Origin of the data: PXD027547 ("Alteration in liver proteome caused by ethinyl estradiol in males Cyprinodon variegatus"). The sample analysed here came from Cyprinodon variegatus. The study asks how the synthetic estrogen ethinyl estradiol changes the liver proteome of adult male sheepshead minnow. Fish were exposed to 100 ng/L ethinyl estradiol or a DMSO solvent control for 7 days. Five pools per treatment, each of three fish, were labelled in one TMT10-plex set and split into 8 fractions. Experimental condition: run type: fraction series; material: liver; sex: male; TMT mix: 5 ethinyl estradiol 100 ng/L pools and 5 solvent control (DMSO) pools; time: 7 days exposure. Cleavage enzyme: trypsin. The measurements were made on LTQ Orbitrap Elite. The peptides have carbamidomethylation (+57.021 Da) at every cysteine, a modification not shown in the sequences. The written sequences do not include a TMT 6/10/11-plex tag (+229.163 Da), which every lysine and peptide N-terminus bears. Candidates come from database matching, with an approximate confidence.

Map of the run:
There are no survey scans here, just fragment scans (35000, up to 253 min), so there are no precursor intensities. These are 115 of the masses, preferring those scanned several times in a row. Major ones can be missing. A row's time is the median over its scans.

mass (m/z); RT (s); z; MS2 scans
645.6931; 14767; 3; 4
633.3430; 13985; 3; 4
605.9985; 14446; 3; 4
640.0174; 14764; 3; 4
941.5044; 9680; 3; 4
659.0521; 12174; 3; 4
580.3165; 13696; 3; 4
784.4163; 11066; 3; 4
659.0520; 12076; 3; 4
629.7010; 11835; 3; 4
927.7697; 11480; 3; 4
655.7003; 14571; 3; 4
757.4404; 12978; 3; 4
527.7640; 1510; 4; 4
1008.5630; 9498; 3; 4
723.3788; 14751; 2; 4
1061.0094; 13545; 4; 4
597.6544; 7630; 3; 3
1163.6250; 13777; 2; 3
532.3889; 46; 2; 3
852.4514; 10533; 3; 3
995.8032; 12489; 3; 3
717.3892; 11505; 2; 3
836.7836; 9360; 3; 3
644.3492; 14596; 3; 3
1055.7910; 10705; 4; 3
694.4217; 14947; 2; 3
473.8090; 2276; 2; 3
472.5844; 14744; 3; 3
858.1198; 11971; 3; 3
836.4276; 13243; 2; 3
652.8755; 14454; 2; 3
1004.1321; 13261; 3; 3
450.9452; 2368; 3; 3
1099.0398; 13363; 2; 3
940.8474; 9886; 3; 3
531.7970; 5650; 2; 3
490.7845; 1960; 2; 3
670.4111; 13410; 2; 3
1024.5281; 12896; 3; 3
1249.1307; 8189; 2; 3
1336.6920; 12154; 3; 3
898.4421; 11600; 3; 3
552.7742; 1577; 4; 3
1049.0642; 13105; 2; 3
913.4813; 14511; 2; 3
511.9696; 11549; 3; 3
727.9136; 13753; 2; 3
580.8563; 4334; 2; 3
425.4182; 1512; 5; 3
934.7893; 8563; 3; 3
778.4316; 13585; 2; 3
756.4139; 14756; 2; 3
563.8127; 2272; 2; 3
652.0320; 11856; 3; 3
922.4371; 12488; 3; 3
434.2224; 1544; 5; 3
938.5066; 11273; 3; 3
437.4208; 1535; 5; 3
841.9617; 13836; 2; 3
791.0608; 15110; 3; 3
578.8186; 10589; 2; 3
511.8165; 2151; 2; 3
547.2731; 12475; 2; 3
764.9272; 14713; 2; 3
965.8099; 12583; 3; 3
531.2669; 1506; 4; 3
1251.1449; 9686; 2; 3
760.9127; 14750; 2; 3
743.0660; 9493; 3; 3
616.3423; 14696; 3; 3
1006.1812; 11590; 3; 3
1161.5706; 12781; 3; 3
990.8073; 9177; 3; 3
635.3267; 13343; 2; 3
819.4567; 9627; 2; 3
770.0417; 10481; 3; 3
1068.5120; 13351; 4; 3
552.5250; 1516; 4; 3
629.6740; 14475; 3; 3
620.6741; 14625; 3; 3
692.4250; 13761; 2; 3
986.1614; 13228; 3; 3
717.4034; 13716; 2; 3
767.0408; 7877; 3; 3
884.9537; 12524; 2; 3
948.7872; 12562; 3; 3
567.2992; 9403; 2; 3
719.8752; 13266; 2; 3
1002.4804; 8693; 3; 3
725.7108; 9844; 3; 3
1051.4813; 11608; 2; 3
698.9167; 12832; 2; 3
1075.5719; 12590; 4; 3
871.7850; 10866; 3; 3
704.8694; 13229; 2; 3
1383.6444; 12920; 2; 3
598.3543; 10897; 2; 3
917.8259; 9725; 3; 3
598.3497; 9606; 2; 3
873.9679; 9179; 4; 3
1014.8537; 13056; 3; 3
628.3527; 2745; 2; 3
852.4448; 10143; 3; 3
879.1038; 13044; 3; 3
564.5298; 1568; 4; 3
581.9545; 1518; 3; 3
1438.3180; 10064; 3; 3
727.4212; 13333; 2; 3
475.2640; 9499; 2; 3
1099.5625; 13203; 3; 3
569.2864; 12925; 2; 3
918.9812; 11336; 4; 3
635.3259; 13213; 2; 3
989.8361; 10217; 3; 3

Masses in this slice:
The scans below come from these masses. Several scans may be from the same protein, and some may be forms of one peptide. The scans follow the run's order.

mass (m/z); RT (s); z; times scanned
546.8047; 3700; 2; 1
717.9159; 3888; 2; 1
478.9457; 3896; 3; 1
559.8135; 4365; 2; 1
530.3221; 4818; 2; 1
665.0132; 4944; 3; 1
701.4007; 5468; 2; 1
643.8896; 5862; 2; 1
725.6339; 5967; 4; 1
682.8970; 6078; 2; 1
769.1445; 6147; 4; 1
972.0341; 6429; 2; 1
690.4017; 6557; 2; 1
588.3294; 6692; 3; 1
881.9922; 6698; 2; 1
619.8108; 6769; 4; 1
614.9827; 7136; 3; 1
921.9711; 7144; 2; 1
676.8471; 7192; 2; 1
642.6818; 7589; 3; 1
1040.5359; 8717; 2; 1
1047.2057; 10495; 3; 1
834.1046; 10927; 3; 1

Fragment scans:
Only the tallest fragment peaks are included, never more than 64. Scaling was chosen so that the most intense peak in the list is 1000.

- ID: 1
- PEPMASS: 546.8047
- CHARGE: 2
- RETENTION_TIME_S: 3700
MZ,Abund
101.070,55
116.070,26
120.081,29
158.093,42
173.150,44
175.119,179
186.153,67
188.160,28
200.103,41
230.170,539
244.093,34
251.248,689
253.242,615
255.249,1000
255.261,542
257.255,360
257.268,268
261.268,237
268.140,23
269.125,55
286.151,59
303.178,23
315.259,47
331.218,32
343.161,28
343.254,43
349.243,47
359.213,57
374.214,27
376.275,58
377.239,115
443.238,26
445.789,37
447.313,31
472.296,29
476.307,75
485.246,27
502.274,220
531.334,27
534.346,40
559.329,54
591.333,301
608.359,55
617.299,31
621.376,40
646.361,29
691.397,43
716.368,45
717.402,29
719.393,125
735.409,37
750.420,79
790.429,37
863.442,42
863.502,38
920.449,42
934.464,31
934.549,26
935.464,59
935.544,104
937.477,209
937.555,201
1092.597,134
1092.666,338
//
Ions assigned:
* 101.070 = imm(Q)
* 120.081 = imm(F)
* 158.093 = y1-NH3
* 175.119 = y1
* 230.170 = cleaved tag
* 286.151 = y2-NH3
* 303.178 = y2
* 349.243 = a1
* 374.214 = y3
* 377.239 = b1
* 476.307 = b2
* 485.246 = y4-NH3
* 502.274 = y4
* 591.333 = b3
* 617.299 = y5
* 691.397 = a4
* 716.368 = y6
* 719.393 = b4
* 790.429 = b5
* 1092.597 = precursor
Interpretation: FVDQAQR
Match confidence: 0.99
Also possible: -
Source protein: long-chain-fatty-acid--CoA ligase (A0A3Q2E6S1)

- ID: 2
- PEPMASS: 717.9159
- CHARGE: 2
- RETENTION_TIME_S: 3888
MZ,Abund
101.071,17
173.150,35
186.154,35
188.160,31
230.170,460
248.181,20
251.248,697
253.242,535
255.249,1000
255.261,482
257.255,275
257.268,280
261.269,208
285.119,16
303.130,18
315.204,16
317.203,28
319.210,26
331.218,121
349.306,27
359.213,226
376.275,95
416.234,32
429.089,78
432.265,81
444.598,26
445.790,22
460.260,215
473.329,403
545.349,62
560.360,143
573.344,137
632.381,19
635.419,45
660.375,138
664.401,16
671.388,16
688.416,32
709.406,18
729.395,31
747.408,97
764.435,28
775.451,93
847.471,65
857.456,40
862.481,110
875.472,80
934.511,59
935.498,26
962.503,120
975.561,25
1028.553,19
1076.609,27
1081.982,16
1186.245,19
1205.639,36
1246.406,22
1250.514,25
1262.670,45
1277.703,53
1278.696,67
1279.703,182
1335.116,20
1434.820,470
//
Ions assigned:
* 101.071 = imm(Q)
* 230.170 = cleaved tag
* 285.119 = internal-SSQ-H2O
* 303.130 = internal-SSQ
* 331.218 = a1
* 359.213 = b1
* 376.275 = y1
* 432.265 = a2
* 460.260 = b2
* 473.329 = y2
* 545.349 = a3
* 560.360 = y3
* 573.344 = b3
* 632.381 = a4
* 660.375 = b4
* 671.388 = y4-NH3
* 688.416 = y4
* 709.406 = precursor-NH3^2
* 729.395 = b5-H2O
* 747.408 = b5
* 775.451 = y5
* 847.471 = a6
* 857.456 = b6-H2O
* 862.481 = y6
* 875.472 = b6
* 962.503 = b7
* 975.561 = y7
* 1076.609 = y8
* 1434.820 = precursor
Interpretation: ETLSSQSPK
Match confidence: 0.99
Also possible: -
Source protein: Cytochrome b-c1 complex subunit Rieske, mitochondrial (A0A3Q2CIU3)

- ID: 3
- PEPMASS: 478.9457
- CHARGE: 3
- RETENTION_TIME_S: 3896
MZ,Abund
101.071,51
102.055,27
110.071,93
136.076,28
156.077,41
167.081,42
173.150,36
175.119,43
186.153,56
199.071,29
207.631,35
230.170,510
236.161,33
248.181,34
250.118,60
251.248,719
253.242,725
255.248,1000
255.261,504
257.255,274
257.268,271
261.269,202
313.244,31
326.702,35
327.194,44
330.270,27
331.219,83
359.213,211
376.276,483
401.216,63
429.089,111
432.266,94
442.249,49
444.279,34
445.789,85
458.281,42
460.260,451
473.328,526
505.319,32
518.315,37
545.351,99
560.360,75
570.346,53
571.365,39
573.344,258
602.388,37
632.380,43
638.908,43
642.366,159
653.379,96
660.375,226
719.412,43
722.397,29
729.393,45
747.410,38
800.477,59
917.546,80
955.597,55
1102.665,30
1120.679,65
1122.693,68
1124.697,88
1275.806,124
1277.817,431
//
The same neutral mass as scan 2, in a different charge state and at about the same time. Recurring here: scan 2's b1, b2, b3, b4, b5, y1, y2 and y3.
Ions assigned:
* 101.071 = imm(Q)
* 102.055 = imm(E)
* 230.170 = cleaved tag
* 331.219 = a1
* 359.213 = b1
* 376.276 = y1
* 432.266 = a2
* 442.249 = b2-H2O
* 460.260 = b2
* 473.328 = y2
* 545.351 = a3
* 560.360 = y3
* 573.344 = b3
* 632.380 = a4
* 642.366 = b4-H2O
* 660.375 = b4
* 719.412 = a5
* 729.393 = b5-H2O
* 747.410 = b5
Interpretation: ETLSSQSPK
Match confidence: 0.99
Also possible: -
Source protein: Cytochrome b-c1 complex subunit Rieske, mitochondrial (A0A3Q2CIU3)

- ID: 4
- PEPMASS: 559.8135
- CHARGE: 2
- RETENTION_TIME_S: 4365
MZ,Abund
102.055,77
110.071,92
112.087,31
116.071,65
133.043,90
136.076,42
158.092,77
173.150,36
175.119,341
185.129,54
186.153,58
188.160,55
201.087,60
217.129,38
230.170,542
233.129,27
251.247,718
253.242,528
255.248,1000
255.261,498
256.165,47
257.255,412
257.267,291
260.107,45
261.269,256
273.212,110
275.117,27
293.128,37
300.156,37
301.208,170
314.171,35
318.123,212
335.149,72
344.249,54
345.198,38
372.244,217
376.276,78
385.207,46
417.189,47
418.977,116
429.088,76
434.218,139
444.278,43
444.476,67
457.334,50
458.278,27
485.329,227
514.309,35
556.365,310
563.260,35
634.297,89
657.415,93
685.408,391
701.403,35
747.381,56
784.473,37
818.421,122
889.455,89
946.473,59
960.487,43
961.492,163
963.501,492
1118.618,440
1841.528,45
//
Ions assigned:
* 102.055 = imm(E)
* 112.087 = imm(R-NH3)
* 133.043 = imm(C(cam))
* 158.092 = y1-NH3
* 175.119 = y1
* 230.170 = cleaved tag
* 256.165 = internal-ALA
* 273.212 = a1
* 300.156 = internal-AEV
* 301.208 = b1
* 314.171 = internal-LAE
* 318.123 = y2-NH3
* 335.149 = y2
* 344.249 = a2
* 372.244 = b2
* 385.207 = internal-ALAE
* 417.189 = y3-NH3
* 434.218 = y3
* 457.334 = a3
* 485.329 = b3
* 556.365 = b4
* 563.260 = y4
* 634.297 = y5
* 657.415 = a5
* 685.408 = b5
* 747.381 = y6
* 784.473 = b6
* 818.421 = y7
* 1118.618 = precursor
Interpretation: AALAEVCR
Match confidence: 0.99
Also possible: -
Source protein: Tripeptidyl-peptidase 2 (A0A3Q2E5U4)

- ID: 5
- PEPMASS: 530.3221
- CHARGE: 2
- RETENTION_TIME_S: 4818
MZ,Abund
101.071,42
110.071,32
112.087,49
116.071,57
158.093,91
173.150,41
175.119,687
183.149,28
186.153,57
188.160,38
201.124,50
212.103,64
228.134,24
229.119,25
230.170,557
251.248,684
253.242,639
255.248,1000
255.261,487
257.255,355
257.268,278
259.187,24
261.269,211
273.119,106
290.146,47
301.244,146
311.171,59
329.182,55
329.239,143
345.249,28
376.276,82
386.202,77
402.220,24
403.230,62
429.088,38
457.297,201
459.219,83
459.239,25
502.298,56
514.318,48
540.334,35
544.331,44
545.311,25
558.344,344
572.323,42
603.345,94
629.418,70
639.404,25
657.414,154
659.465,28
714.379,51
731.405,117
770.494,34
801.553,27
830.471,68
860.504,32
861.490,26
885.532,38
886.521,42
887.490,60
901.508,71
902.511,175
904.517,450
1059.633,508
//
Ions assigned:
* 101.071 = imm(Q)
* 112.087 = imm(R-NH3)
* 158.093 = y1-NH3
* 175.119 = y1
* 230.170 = cleaved tag
* 273.119 = y2-NH3
* 290.146 = y2
* 301.244 = a1
* 311.171 = internal-QTV-H2O
* 329.182 = internal-QTV
* 329.239 = b1
* 386.202 = y3-NH3
* 403.230 = y3
* 457.297 = b2
* 502.298 = y4
* 540.334 = b3-H2O
* 558.344 = b3
* 603.345 = y5
* 629.418 = a4
* 639.404 = b4-H2O
* 657.414 = b4
* 714.379 = y6-NH3
* 731.405 = y6
* 770.494 = b5
* 885.532 = b6
* 1059.633 = precursor
Interpretation: VQTVLDR
Match confidence: 0.90
Also possible: -
Source protein: long-chain-fatty-acid--CoA ligase (A0A3Q2E6S1)

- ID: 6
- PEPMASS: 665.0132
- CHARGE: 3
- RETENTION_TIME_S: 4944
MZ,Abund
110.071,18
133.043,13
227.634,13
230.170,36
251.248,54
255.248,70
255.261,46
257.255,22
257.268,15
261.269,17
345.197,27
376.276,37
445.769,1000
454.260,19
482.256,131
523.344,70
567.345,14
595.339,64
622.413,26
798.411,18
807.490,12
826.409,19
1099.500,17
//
Ions assigned:
* 110.071 = imm(H)
* 133.043 = imm(C(cam))
* 230.170 = cleaved tag
* 345.197 = b1
* 376.276 = y1
* 454.260 = a2
* 482.256 = b2
* 523.344 = y2
* 567.345 = a3
* 595.339 = b3
* 622.413 = y3
* 798.411 = a5
* 807.490 = y6
* 826.409 = b5
* 1099.500 = b8
Interpretation: DHIACTGDSGGAVFK
Match confidence: 0.99
Also possible: -
Source protein: C3/C5 convertase (A0A3Q2CA44)

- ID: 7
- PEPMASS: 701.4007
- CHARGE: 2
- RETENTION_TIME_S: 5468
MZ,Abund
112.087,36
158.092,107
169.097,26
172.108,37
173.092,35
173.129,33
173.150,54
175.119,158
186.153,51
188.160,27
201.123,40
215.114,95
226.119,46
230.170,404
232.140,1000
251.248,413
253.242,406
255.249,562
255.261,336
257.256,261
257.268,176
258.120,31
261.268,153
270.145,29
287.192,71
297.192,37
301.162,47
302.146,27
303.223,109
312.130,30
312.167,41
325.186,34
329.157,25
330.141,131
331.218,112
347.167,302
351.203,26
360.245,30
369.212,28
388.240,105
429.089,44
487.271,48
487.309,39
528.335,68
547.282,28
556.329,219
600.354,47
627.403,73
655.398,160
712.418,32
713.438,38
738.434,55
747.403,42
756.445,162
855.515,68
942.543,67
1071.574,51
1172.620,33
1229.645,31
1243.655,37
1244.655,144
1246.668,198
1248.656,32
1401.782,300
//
Ions assigned:
* 112.087 = imm(R-NH3)
* 158.092 = y1-NH3
* 175.119 = y1
* 215.114 = y2-NH3
* 226.119 = internal-GPA
* 230.170 = cleaved tag
* 232.140 = y2
* 303.223 = a1
* 325.186 = internal-GPAV
* 329.157 = y3-H2O
* 330.141 = y3-NH3
* 331.218 = b1
* 347.167 = y3
* 360.245 = a2
* 369.212 = internal-PAVT
* 388.240 = b2
* 528.335 = a4
* 547.282 = y5
* 556.329 = b4
* 627.403 = a5
* 655.398 = b5
* 738.434 = b6-H2O
* 747.403 = y7
* 756.445 = b6
* 855.515 = b7
* 942.543 = b8
* 1071.574 = y11
* 1401.782 = precursor
Interpretation: TGPAVTVSIN(deam)GR
Match confidence: 0.99
Also possible: -
Source protein: Cytochrome b-c1 complex subunit Rieske, mitochondrial (A0A3Q2CIU3)

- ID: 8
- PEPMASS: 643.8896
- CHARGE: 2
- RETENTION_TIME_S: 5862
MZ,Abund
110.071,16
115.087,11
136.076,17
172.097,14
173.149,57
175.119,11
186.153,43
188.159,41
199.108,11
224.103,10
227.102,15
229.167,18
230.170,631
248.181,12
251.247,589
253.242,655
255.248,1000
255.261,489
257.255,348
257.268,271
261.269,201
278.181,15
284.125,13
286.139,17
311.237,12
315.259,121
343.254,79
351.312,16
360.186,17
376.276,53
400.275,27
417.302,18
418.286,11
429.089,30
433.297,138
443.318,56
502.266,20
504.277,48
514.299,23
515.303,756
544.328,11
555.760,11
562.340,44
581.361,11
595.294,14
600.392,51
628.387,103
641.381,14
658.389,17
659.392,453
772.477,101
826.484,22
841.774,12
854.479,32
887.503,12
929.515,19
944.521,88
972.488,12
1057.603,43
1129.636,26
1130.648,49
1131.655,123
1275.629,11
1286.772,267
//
Ions assigned:
* 230.170 = cleaved tag
* 284.125 = internal-PEG
* 286.139 = internal-GDI
* 315.259 = a1
* 343.254 = b1
* 376.276 = y1
* 400.275 = b2
* 433.297 = y2
* 515.303 = b3
* 544.328 = y3-H2O
* 562.340 = y3
* 600.392 = a4
* 628.387 = b4
* 641.381 = y4-H2O
* 659.392 = y4
* 772.477 = y5
* 826.484 = a6
* 854.479 = b6
* 887.503 = y6
* 944.521 = y7
* 1286.772 = precursor
Interpretation: LGDIPEGK
Match confidence: 0.99
Also possible: -
Source protein: Cytochrome b-c1 complex subunit Rieske, mitochondrial (A0A3Q2CIU3)

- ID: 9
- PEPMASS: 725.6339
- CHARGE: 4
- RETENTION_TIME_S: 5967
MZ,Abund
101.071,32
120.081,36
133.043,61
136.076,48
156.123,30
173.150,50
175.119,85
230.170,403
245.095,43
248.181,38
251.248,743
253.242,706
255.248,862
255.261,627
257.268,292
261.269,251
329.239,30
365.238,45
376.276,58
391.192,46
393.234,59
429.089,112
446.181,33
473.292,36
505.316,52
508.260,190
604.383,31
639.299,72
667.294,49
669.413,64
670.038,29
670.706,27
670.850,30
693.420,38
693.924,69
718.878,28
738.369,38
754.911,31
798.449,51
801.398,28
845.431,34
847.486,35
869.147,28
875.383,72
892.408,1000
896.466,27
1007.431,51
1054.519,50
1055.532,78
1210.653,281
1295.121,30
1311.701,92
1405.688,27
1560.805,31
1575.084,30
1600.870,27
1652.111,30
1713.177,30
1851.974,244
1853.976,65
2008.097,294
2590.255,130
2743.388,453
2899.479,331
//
Ions assigned:
* 101.071 = imm(Q)
* 120.081 = imm(F)
* 133.043 = imm(C(cam))
* 136.076 = imm(Y)
* 175.119 = y1
* 230.170 = cleaved tag
* 365.238 = a1
* 393.234 = b1
* 446.181 = y3-NH3
* 508.260 = b2
* 639.299 = b3
* 667.294 = y5
* 669.413 = internal-PVKD
* 670.038 = b11^3
* 718.878 = b8^2
* 738.369 = b4
* 845.431 = y12^2
* 875.383 = y7-NH3
* 892.408 = y7
* 1007.431 = y8
* 1210.653 = b6
* 1560.805 = y11
* 2008.097 = b11
Interpretation: YDMVKDEPVKDPQGFCQR
Match confidence: 0.99
Also possible: -
Source protein: long-chain-fatty-acid--CoA ligase (A0A3Q2E6S1)

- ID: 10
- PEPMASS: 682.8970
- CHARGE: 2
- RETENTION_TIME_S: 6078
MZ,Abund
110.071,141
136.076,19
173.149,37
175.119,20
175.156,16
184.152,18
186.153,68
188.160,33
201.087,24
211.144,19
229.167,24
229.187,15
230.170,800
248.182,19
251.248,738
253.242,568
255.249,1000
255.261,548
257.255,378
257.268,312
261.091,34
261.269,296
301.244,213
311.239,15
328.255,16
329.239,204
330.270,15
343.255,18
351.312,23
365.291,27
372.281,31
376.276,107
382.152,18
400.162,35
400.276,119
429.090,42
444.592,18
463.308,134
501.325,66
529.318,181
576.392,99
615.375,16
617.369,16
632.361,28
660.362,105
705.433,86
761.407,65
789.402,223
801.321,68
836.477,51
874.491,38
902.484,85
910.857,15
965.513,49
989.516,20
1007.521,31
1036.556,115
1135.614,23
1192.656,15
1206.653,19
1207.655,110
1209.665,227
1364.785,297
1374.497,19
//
Ions assigned:
* 230.170 = cleaved tag
* 301.244 = a1
* 329.239 = b1
* 372.281 = a2
* 376.276 = y1
* 400.276 = b2
* 463.308 = y2
* 501.325 = a3
* 529.318 = b3
* 576.392 = y3
* 632.361 = a4
* 660.362 = b4
* 705.433 = y4
* 761.407 = a5
* 789.402 = b5
* 836.477 = y5
* 874.491 = a6
* 902.484 = b6
* 965.513 = y6
* 989.516 = b7
* 1036.556 = y7
* 1364.785 = precursor
Interpretation: VAEMELSK
Match confidence: 0.99
Also possible: -
Source protein: Mitochondrial proton/calcium exchanger protein (A0A3Q2CFZ5)

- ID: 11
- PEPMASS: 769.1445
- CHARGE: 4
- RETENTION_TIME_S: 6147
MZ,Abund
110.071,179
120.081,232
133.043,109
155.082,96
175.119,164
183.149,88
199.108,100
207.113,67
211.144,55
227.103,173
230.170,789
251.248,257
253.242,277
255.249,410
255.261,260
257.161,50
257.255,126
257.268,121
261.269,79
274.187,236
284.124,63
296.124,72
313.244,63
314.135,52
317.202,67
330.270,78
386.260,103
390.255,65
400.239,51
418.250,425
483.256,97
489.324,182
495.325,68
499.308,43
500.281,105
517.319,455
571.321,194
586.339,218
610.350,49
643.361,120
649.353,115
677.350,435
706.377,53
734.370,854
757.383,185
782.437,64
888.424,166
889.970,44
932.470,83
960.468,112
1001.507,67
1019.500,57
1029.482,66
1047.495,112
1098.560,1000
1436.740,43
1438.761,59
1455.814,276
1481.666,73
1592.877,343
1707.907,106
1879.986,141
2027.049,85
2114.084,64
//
Ions assigned:
* 110.071 = imm(H)
* 120.081 = imm(F)
* 133.043 = imm(C(cam))
* 155.082 = internal-GP
* 175.119 = y1
* 183.149 = internal-PL-CO
* 199.108 = internal-PE-CO
* 211.144 = internal-PL
* 227.103 = internal-PE
* 230.170 = cleaved tag
* 257.161 = y2-NH3
* 274.187 = y2
* 284.124 = internal-GPE
* 296.124 = internal-PES-H2O
* 314.135 = internal-PES
* 317.202 = b1
* 390.255 = a2
* 400.239 = b2-H2O
* 418.250 = b2
* 483.256 = y4-NH3
* 489.324 = a3
* 495.325 = internal-HK
* 499.308 = b3-H2O
* 500.281 = y4
* 517.319 = b3
* 571.321 = y5
* 610.350 = internal-DHK
* 649.353 = a4
* 677.350 = b4
* 706.377 = a5
* 734.370 = b5
* 757.383 = y7
* 888.424 = y8
* 889.970 = y14^2
* 932.470 = a7
* 960.468 = b7
* 1001.507 = y9
* 1019.500 = a8
* 1029.482 = b8-H2O
* 1047.495 = b8
* 1098.560 = y10
* 1455.814 = y11
* 1481.666 = b12
* 1592.877 = y12
* 1707.907 = y13
* 1879.986 = y15
* 2027.049 = y16
* 2114.084 = y17
Interpretation: STVCGPESFTADHKPLMGEAPEVR
Match confidence: 0.99
Also possible: -
Source protein: Sarcosine dehydrogenase, mitochondrial (A0A3Q2E2A2)

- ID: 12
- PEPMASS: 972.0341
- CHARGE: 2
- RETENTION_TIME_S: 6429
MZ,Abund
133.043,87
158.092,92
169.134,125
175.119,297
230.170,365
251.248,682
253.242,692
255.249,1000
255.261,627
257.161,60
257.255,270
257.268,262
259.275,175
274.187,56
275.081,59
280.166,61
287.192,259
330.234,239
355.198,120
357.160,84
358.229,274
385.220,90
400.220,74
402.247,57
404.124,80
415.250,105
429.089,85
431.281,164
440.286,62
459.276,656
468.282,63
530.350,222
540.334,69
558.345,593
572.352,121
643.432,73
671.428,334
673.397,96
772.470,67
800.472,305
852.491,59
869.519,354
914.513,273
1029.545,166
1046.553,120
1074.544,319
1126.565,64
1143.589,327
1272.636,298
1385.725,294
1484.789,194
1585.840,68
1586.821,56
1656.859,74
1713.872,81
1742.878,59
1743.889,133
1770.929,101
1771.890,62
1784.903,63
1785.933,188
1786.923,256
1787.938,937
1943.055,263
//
Ions assigned:
* 133.043 = imm(C(cam))
* 158.092 = y1-NH3
* 175.119 = y1
* 230.170 = cleaved tag
* 257.161 = y2-NH3
* 274.187 = y2
* 275.081 = internal-NC
* 287.192 = b1
* 330.234 = a2
* 355.198 = internal-PVTG
* 357.160 = internal-CPV
* 358.229 = b2
* 385.220 = y3-NH3
* 400.220 = internal-TGIQ
* 402.247 = y3
* 404.124 = internal-ENC
* 431.281 = a3
* 459.276 = b3
* 468.282 = internal-PVTGI
* 530.350 = a4
* 540.334 = b4-H2O
* 558.345 = b4
* 572.352 = y5
* 643.432 = a5
* 671.428 = b5
* 673.397 = y6
* 772.470 = y7
* 800.472 = b6
* 852.491 = y8-NH3
* 869.519 = y8
* 914.513 = b7
* 1029.545 = y9
* 1046.553 = a8
* 1074.544 = b8
* 1126.565 = y10-NH3
* 1143.589 = y10
* 1272.636 = y11
* 1385.725 = y12
* 1484.789 = y13
* 1585.840 = y14
* 1943.055 = precursor
Interpretation: GATVIENCPVTGIQVR
Match confidence: 0.99
Also possible: -
Source protein: Sarcosine dehydrogenase, mitochondrial (A0A3Q2E2A2)

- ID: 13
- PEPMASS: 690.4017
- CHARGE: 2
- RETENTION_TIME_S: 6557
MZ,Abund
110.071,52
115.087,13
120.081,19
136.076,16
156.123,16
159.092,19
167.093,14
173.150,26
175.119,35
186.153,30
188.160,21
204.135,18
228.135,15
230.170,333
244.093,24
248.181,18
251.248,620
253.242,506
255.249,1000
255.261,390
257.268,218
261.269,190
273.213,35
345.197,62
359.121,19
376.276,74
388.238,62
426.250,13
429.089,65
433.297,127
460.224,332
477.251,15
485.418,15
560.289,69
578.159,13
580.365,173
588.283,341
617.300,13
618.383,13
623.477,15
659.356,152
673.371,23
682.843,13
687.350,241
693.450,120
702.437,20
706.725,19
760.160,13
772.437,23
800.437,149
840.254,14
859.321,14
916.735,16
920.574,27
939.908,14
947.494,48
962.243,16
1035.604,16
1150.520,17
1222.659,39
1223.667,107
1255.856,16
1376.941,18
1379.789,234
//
Ions assigned:
* 120.081 = imm(F)
* 230.170 = cleaved tag
* 345.197 = b1
* 376.276 = y1
* 433.297 = y2
* 460.224 = b2
* 560.289 = a3
* 580.365 = y3
* 588.283 = b3
* 659.356 = a4
* 687.350 = b4
* 693.450 = y4
* 772.437 = a5
* 800.437 = b5
* 920.574 = y6
* 947.494 = b6
* 1035.604 = y7
* 1379.789 = precursor
Interpretation: DDQVIFGK
Match confidence: 0.99
Also possible: -
Source protein: Secernin-2 (A0A3Q2DVV1)

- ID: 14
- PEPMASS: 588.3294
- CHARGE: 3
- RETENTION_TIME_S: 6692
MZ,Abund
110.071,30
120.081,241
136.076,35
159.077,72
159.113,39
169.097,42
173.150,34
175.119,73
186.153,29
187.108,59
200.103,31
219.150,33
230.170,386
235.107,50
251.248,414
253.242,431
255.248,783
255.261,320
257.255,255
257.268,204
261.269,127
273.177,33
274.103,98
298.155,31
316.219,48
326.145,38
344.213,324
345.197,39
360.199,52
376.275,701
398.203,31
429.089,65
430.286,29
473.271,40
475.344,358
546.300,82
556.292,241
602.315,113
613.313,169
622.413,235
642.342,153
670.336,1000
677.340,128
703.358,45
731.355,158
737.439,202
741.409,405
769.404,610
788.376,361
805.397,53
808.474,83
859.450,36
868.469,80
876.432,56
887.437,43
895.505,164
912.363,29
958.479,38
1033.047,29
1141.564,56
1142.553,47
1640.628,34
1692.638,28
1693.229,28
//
Ions assigned:
* 120.081 = imm(F)
* 159.077 = internal-SA
* 159.113 = internal-VS-CO
* 169.097 = internal-VS-H2O
* 187.108 = internal-VS
* 230.170 = cleaved tag
* 274.103 = internal-SAD
* 316.219 = a1
* 344.213 = b1
* 376.275 = y1
* 475.344 = y2
* 556.292 = b3
* 613.313 = b4
* 622.413 = y3
* 642.342 = a5
* 670.336 = b5
* 737.439 = y4
* 741.409 = a6
* 769.404 = b6
* 808.474 = y5
* 868.469 = b7
* 895.505 = y6
* 1141.564 = b10
Interpretation: NPDGGVVSADFVK
Match confidence: 0.99
Also possible: -
Source protein: Sarcosine dehydrogenase, mitochondrial (A0A3Q2E2A2)
Probable second peptide in the scan: GWEEGVAQMSVGQR, charge 3, m/z 588.30; its peaks: y1 175.119, y3 360.199, b2 473.271, y5 546.300, b3 602.315, y6 677.340, b4 731.355, b5 788.376, y7 805.397, y8 876.432, b7 958.479

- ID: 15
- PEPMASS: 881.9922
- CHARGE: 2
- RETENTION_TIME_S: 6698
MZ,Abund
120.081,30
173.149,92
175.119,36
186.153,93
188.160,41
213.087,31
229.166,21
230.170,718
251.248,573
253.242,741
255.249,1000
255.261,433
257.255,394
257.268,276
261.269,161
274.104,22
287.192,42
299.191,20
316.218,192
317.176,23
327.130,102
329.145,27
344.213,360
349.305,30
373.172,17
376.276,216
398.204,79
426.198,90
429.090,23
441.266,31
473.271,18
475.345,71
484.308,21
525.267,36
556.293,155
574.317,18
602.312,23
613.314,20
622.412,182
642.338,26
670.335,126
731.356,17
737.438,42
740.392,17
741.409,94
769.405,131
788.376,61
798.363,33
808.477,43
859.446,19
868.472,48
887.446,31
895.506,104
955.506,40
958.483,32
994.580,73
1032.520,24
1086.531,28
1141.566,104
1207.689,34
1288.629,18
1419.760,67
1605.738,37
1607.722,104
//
The same neutral mass as scan 14, in a different charge state and at about the same time. The peaks in common include that scan's b7, b10, y1, y2, y3, y4, y5 and y6.
Ions assigned:
* 120.081 = imm(F)
* 230.170 = cleaved tag
* 274.104 = internal-SAD
* 316.218 = a1
* 327.130 = internal-PDGG
* 329.145 = internal-DGGV
* 344.213 = b1
* 373.172 = internal-VSAD
* 376.276 = y1
* 426.198 = internal-PDGGV
* 441.266 = b2
* 475.345 = y2
* 525.267 = internal-PDGGVV
* 556.293 = b3
* 613.314 = b4
* 622.412 = y3
* 642.338 = a5
* 670.335 = b5
* 737.438 = y4
* 741.409 = a6
* 769.405 = b6
* 808.477 = y5
* 868.472 = b7
* 895.506 = y6
* 955.506 = b8
* 994.580 = y7
* 1141.566 = b10
* 1207.689 = y10
* 1288.629 = b11
* 1419.760 = y12
Interpretation: NPDGGVVSADFVK
Match confidence: 0.99
Also possible: -
Source protein: Sarcosine dehydrogenase, mitochondrial (A0A3Q2E2A2)
Probable second peptide in the scan: GWEEGVAQMSVGQR, charge 2, m/z 881.94; its peaks: y1 175.119, b2 473.271, b3 602.312, b4 731.356, b5 788.376, b6 887.446, b7 958.483, y10 1032.520

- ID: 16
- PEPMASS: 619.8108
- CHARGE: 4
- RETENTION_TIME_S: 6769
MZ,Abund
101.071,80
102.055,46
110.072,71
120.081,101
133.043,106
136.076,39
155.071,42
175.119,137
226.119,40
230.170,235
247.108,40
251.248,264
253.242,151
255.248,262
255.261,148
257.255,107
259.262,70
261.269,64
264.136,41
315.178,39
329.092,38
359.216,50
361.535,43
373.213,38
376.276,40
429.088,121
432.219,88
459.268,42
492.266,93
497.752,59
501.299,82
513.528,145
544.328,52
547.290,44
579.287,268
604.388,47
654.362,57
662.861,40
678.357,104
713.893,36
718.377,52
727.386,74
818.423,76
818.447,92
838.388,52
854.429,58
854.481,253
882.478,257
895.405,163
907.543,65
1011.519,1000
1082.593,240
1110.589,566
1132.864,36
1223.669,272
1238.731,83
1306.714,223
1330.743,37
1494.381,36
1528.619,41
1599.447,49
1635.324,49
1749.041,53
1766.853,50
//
Ions assigned:
* 101.071 = imm(Q)
* 102.055 = imm(E)
* 110.072 = imm(H)
* 120.081 = imm(F)
* 133.043 = imm(C(cam))
* 175.119 = y1
* 230.170 = cleaved tag
* 373.213 = b4^2
* 432.219 = y3
* 497.752 = b6-NH3^2
* 501.299 = b2
* 547.290 = b7-NH3^2
* 579.287 = y4
* 662.861 = b9^2
* 678.357 = y5
* 718.377 = b10-H2O^2
* 727.386 = b10^2
* 838.388 = y6
* 854.481 = a5
* 882.478 = b5
* 895.405 = y7
* 1011.519 = b6
* 1082.593 = a7
* 1110.589 = b7
* 1223.669 = b8
* 1306.714 = b9-H2O
Interpretation: RDPFHEVLTEQGCVFQER
Match confidence: 0.99
Also possible: -
Source protein: Sarcosine dehydrogenase, mitochondrial (A0A3Q2E2A2)

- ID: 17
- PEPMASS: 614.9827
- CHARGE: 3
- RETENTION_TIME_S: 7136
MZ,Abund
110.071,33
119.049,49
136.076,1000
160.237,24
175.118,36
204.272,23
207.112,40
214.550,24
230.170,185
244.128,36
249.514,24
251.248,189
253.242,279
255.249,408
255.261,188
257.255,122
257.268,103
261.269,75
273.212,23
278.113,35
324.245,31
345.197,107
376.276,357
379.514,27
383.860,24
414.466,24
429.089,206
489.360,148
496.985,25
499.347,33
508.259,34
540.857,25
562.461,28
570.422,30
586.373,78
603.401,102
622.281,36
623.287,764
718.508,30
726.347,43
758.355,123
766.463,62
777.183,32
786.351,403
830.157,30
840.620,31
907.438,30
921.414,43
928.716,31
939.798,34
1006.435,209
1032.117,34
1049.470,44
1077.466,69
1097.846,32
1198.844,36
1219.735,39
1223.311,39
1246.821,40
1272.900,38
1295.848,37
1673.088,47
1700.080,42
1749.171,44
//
Ions assigned:
* 136.076 = imm(Y)
* 230.170 = cleaved tag
* 278.113 = internal-YN
* 345.197 = b1
* 376.276 = y1
* 489.360 = y2
* 508.259 = b2
* 586.373 = y3-NH3
* 603.401 = y3
* 623.287 = b3
* 758.355 = a4
* 766.463 = y4
* 786.351 = b4
* 1006.435 = b6
* 1049.470 = a7
* 1077.466 = b7
Interpretation: DYDYYGAYNIK
Match confidence: 0.99
Also possible: -
Source protein: Sarcosine dehydrogenase, mitochondrial (A0A3Q2E2A2)

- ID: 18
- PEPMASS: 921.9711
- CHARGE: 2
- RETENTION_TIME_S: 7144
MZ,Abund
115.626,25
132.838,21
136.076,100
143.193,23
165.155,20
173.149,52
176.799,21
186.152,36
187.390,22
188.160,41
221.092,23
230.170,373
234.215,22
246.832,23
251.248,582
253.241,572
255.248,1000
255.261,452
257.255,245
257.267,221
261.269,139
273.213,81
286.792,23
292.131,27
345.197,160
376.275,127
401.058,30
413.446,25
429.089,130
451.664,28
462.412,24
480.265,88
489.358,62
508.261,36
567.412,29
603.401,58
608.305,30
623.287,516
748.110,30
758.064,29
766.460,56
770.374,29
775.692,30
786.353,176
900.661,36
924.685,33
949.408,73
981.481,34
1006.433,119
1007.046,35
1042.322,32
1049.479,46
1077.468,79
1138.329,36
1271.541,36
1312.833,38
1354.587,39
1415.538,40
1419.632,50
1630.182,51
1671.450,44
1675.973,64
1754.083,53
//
The same neutral mass as scan 17, in a different charge state and at about the same time. Shared peaks include scan 17's b3, b4, b6, b7, y1, y2, y3 and y4.
Ions assigned:
* 136.076 = imm(Y)
* 230.170 = cleaved tag
* 292.131 = internal-YGA
* 345.197 = b1
* 376.275 = y1
* 480.265 = a2
* 489.358 = y2
* 508.261 = b2
* 603.401 = y3
* 623.287 = b3
* 766.460 = y4
* 786.353 = b4
* 949.408 = b5
* 1006.433 = b6
* 1049.479 = a7
* 1077.468 = b7
* 1354.587 = b9
Interpretation: DYDYYGAYNIK
Match confidence: 0.99
Also possible: -
Source protein: Sarcosine dehydrogenase, mitochondrial (A0A3Q2E2A2)

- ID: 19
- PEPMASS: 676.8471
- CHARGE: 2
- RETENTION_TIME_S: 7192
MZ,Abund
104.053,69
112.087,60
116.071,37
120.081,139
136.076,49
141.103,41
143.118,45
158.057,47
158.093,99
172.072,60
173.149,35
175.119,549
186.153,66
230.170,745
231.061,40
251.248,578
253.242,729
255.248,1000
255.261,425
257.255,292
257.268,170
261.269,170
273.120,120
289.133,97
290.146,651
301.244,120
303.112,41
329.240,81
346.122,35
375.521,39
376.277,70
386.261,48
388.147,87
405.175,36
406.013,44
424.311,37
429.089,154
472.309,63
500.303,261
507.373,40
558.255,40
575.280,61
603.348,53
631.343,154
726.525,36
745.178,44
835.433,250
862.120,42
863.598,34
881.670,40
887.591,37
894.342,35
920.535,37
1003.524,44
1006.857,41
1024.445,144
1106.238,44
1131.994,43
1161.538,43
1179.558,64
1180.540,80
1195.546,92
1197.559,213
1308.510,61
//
Ions assigned:
* 104.053 = imm(M)
* 112.087 = imm(R-NH3)
* 120.081 = imm(F)
* 158.093 = y1-NH3
* 175.119 = y1
* 230.170 = cleaved tag
* 273.120 = y2-NH3
* 290.146 = y2
* 301.244 = a1
* 303.112 = internal-GNM
* 329.240 = b1
* 386.261 = b2
* 388.147 = y3-NH3
* 405.175 = y3
* 472.309 = a3
* 500.303 = b3
* 558.255 = y5-NH3
* 575.280 = y5
* 603.348 = a4
* 631.343 = b4
* 835.433 = b6
* 1024.445 = y9
* 1161.538 = b9-NH3
Interpretation: VGNMFGIDDR
Match confidence: 0.99
Also possible: -
Source protein: C3/C5 convertase (A0A3Q2CA44)

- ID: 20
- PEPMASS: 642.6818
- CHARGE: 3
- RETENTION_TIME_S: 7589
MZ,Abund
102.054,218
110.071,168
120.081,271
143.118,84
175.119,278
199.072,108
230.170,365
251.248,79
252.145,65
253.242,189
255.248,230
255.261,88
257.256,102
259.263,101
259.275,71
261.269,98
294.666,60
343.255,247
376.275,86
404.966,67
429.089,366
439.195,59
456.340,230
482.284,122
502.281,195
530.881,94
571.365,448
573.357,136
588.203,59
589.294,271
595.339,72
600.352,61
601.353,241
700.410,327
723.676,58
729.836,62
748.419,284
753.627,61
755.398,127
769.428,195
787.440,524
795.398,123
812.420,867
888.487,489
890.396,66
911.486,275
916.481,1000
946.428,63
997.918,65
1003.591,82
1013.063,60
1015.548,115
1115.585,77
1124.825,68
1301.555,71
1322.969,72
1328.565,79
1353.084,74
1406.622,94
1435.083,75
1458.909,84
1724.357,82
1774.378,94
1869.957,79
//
Ions assigned:
* 102.054 = imm(E)
* 110.071 = imm(H)
* 175.119 = y1
* 230.170 = cleaved tag
* 343.255 = b1
* 456.340 = b2
* 482.284 = y4
* 571.365 = b3
* 700.410 = b4
* 755.398 = y6
* 769.428 = b5-H2O
* 787.440 = b5
* 795.398 = y7-NH3
* 812.420 = y7
* 888.487 = a6
* 911.486 = y8
* 916.481 = b6
* 1015.548 = b7
Interpretation: IIDESEVVGLCGLHR
Match confidence: 0.55
Also possible: LIDESEVVGLCGLHR (0.40)
Source protein: C3/C5 convertase (A0A3Q2CA44)

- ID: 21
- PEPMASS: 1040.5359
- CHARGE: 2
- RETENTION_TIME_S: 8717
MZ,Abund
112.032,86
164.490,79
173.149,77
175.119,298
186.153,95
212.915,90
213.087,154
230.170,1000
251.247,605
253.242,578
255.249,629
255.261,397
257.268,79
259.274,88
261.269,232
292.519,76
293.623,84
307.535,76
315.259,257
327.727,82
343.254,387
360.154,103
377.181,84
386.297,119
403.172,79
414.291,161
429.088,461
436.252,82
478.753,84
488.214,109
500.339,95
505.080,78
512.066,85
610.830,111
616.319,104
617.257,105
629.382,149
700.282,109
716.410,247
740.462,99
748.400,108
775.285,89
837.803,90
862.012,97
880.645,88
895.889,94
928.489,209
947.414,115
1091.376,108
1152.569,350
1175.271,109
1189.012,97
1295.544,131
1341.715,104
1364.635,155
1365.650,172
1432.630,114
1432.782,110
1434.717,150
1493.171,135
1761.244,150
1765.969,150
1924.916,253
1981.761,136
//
Ions assigned:
* 175.119 = y1
* 230.170 = cleaved tag
* 315.259 = a1
* 343.254 = b1
* 360.154 = internal-PDF
* 386.297 = a2
* 414.291 = b2
* 488.214 = internal-PDFQ
* 500.339 = a3
* 617.257 = internal-PDFQE
* 629.382 = b4
* 716.410 = b5
* 748.400 = y6
* 928.489 = b7
* 1152.569 = y9
* 1364.635 = y11
* 1365.650 = y11 iso1
Interpretation: LANTSPDFQEMSLLER
Match confidence: 0.90
Also possible: -
Source protein: SAC1 like phosphatidylinositide phosphatase a (A0A3Q2D9R6)

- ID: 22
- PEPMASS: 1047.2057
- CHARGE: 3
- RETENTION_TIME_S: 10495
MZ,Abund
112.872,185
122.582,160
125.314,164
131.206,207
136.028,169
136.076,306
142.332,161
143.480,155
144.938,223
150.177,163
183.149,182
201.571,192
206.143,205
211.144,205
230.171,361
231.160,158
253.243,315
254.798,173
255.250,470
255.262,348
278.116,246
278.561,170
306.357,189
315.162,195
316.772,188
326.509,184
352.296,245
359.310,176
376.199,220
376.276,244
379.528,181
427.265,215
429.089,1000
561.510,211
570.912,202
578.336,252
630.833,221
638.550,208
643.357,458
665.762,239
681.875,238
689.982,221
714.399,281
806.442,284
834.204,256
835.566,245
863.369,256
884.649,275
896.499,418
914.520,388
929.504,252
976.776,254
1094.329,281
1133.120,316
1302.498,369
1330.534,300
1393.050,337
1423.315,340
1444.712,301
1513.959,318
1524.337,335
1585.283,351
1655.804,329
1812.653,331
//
Ions assigned:
* 136.076 = imm(Y)
* 230.171 = cleaved tag
* 376.276 = y1
* 578.336 = y3
* 643.357 = b4
* 714.399 = b5
* 806.442 = y5
* 896.499 = b7-H2O
* 914.520 = b7
Interpretation: LQGDALSVGGYEQNPIFWEEVSDK
Match confidence: 0.70
Also possible: anything else (0.30)
Source protein: Sarcosine dehydrogenase, mitochondrial (A0A3Q2E2A2), if the peptide is right

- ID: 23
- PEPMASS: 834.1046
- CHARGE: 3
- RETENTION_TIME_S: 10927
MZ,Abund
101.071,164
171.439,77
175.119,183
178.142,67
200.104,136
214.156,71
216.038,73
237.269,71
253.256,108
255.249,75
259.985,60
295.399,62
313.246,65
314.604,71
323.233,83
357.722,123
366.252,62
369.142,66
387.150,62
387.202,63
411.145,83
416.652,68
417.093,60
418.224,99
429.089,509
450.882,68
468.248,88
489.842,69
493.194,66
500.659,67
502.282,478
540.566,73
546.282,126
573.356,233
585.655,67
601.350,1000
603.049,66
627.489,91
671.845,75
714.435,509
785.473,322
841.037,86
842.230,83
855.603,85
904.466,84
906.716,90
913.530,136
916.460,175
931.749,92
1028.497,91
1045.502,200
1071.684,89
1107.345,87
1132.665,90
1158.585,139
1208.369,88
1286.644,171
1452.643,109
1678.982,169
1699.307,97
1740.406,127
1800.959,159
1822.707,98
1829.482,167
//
Ions assigned:
* 101.071 = imm(Q)
* 175.119 = y1
* 200.104 = internal-AQ
* 369.142 = internal-EEQ-H2O
* 387.150 = internal-EEQ
* 418.224 = y3
* 502.282 = b3
* 546.282 = y4
* 573.356 = a4
* 601.350 = b4
* 714.435 = b5
* 785.473 = b6
* 913.530 = b7
* 916.460 = y7
* 1028.497 = y8-NH3
* 1045.502 = y8
* 1158.585 = y9
* 1286.644 = y10
Interpretation: SANVLAQETAQLEEQLQGWR
Match confidence: 0.99
Also possible: -
Source protein: ADP-ribosylation factor-like 6 interacting protein 1 (A0A3Q2CC46)

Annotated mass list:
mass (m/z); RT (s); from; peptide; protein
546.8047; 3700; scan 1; FVDQAQR; long-chain-fatty-acid--CoA ligase (A0A3Q2E6S1)
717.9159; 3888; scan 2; ETLSSQSPK; Cytochrome b-c1 complex subunit Rieske, mitochondrial (A0A3Q2CIU3)
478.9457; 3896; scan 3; ETLSSQSPK; Cytochrome b-c1 complex subunit Rieske, mitochondrial (A0A3Q2CIU3)
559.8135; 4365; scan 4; AALAEVCR; Tripeptidyl-peptidase 2 (A0A3Q2E5U4)
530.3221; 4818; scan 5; VQTVLDR; long-chain-fatty-acid--CoA ligase (A0A3Q2E6S1)
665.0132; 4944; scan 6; DHIACTGDSGGAVFK; C3/C5 convertase (A0A3Q2CA44)
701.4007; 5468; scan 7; TGPAVTVSIN(deam)GR; Cytochrome b-c1 complex subunit Rieske, mitochondrial (A0A3Q2CIU3)
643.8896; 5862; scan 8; LGDIPEGK; Cytochrome b-c1 complex subunit Rieske, mitochondrial (A0A3Q2CIU3)
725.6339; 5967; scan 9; YDMVKDEPVKDPQGFCQR; long-chain-fatty-acid--CoA ligase (A0A3Q2E6S1)
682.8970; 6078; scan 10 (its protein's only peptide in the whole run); VAEMELSK; Mitochondrial proton/calcium exchanger protein (A0A3Q2CFZ5) (rests on one peptide)
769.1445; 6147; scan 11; STVCGPESFTADHKPLMGEAPEVR; Sarcosine dehydrogenase, mitochondrial (A0A3Q2E2A2)
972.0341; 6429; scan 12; GATVIENCPVTGIQVR; Sarcosine dehydrogenase, mitochondrial (A0A3Q2E2A2)
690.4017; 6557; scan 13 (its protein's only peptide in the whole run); DDQVIFGK; Secernin-2 (A0A3Q2DVV1) (rests on one peptide)
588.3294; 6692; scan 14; NPDGGVVSADFVK; Sarcosine dehydrogenase, mitochondrial (A0A3Q2E2A2)
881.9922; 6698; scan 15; NPDGGVVSADFVK; Sarcosine dehydrogenase, mitochondrial (A0A3Q2E2A2)
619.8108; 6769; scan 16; RDPFHEVLTEQGCVFQER; Sarcosine dehydrogenase, mitochondrial (A0A3Q2E2A2)
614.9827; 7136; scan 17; DYDYYGAYNIK; Sarcosine dehydrogenase, mitochondrial (A0A3Q2E2A2)
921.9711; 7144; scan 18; DYDYYGAYNIK; Sarcosine dehydrogenase, mitochondrial (A0A3Q2E2A2)
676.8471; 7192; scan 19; VGNMFGIDDR; C3/C5 convertase (A0A3Q2CA44)
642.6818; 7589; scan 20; IIDESEVVGLCGLHR (I or L uncertain); C3/C5 convertase (A0A3Q2CA44)
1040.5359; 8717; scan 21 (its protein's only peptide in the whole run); LANTSPDFQEMSLLER; SAC1 like phosphatidylinositide phosphatase a (A0A3Q2D9R6) (rests on one peptide)
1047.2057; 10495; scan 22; LQGDALSVGGYEQNPIFWEEVSDK (uncertain); Sarcosine dehydrogenase, mitochondrial (A0A3Q2E2A2), if the peptide is right
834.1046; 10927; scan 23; SANVLAQETAQLEEQLQGWR; ADP-ribosylation factor-like 6 interacting protein 1 (A0A3Q2CC46)

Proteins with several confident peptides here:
- Scans 1, 5 and 9: 3 peptides of long-chain-fatty-acid--CoA ligase (A0A3Q2E6S1). These scans cover residues 61-74 and 410-427 of its 631 residues.
- Scans 2, 3, 7 and 8: 3 peptides of Cytochrome b-c1 complex subunit Rieske, mitochondrial (A0A3Q2CIU3). These scans cover residues 52-72 and 155-162 of its 273 residues.
- Scans 6, 19 and 20: 3 peptides of C3/C5 convertase (A0A3Q2CA44). These scans cover residues 167-176, 455-469 and 680-694 of its 760 residues.
- Scans 11, 12, 14, 15, 16, 17 and 18: 5 peptides of Sarcosine dehydrogenase, mitochondrial (A0A3Q2E2A2). These scans cover residues 225-240, 375-398, 482-499, 518-528 and 875-887 of its 922 residues. Scan 22 may belong here too.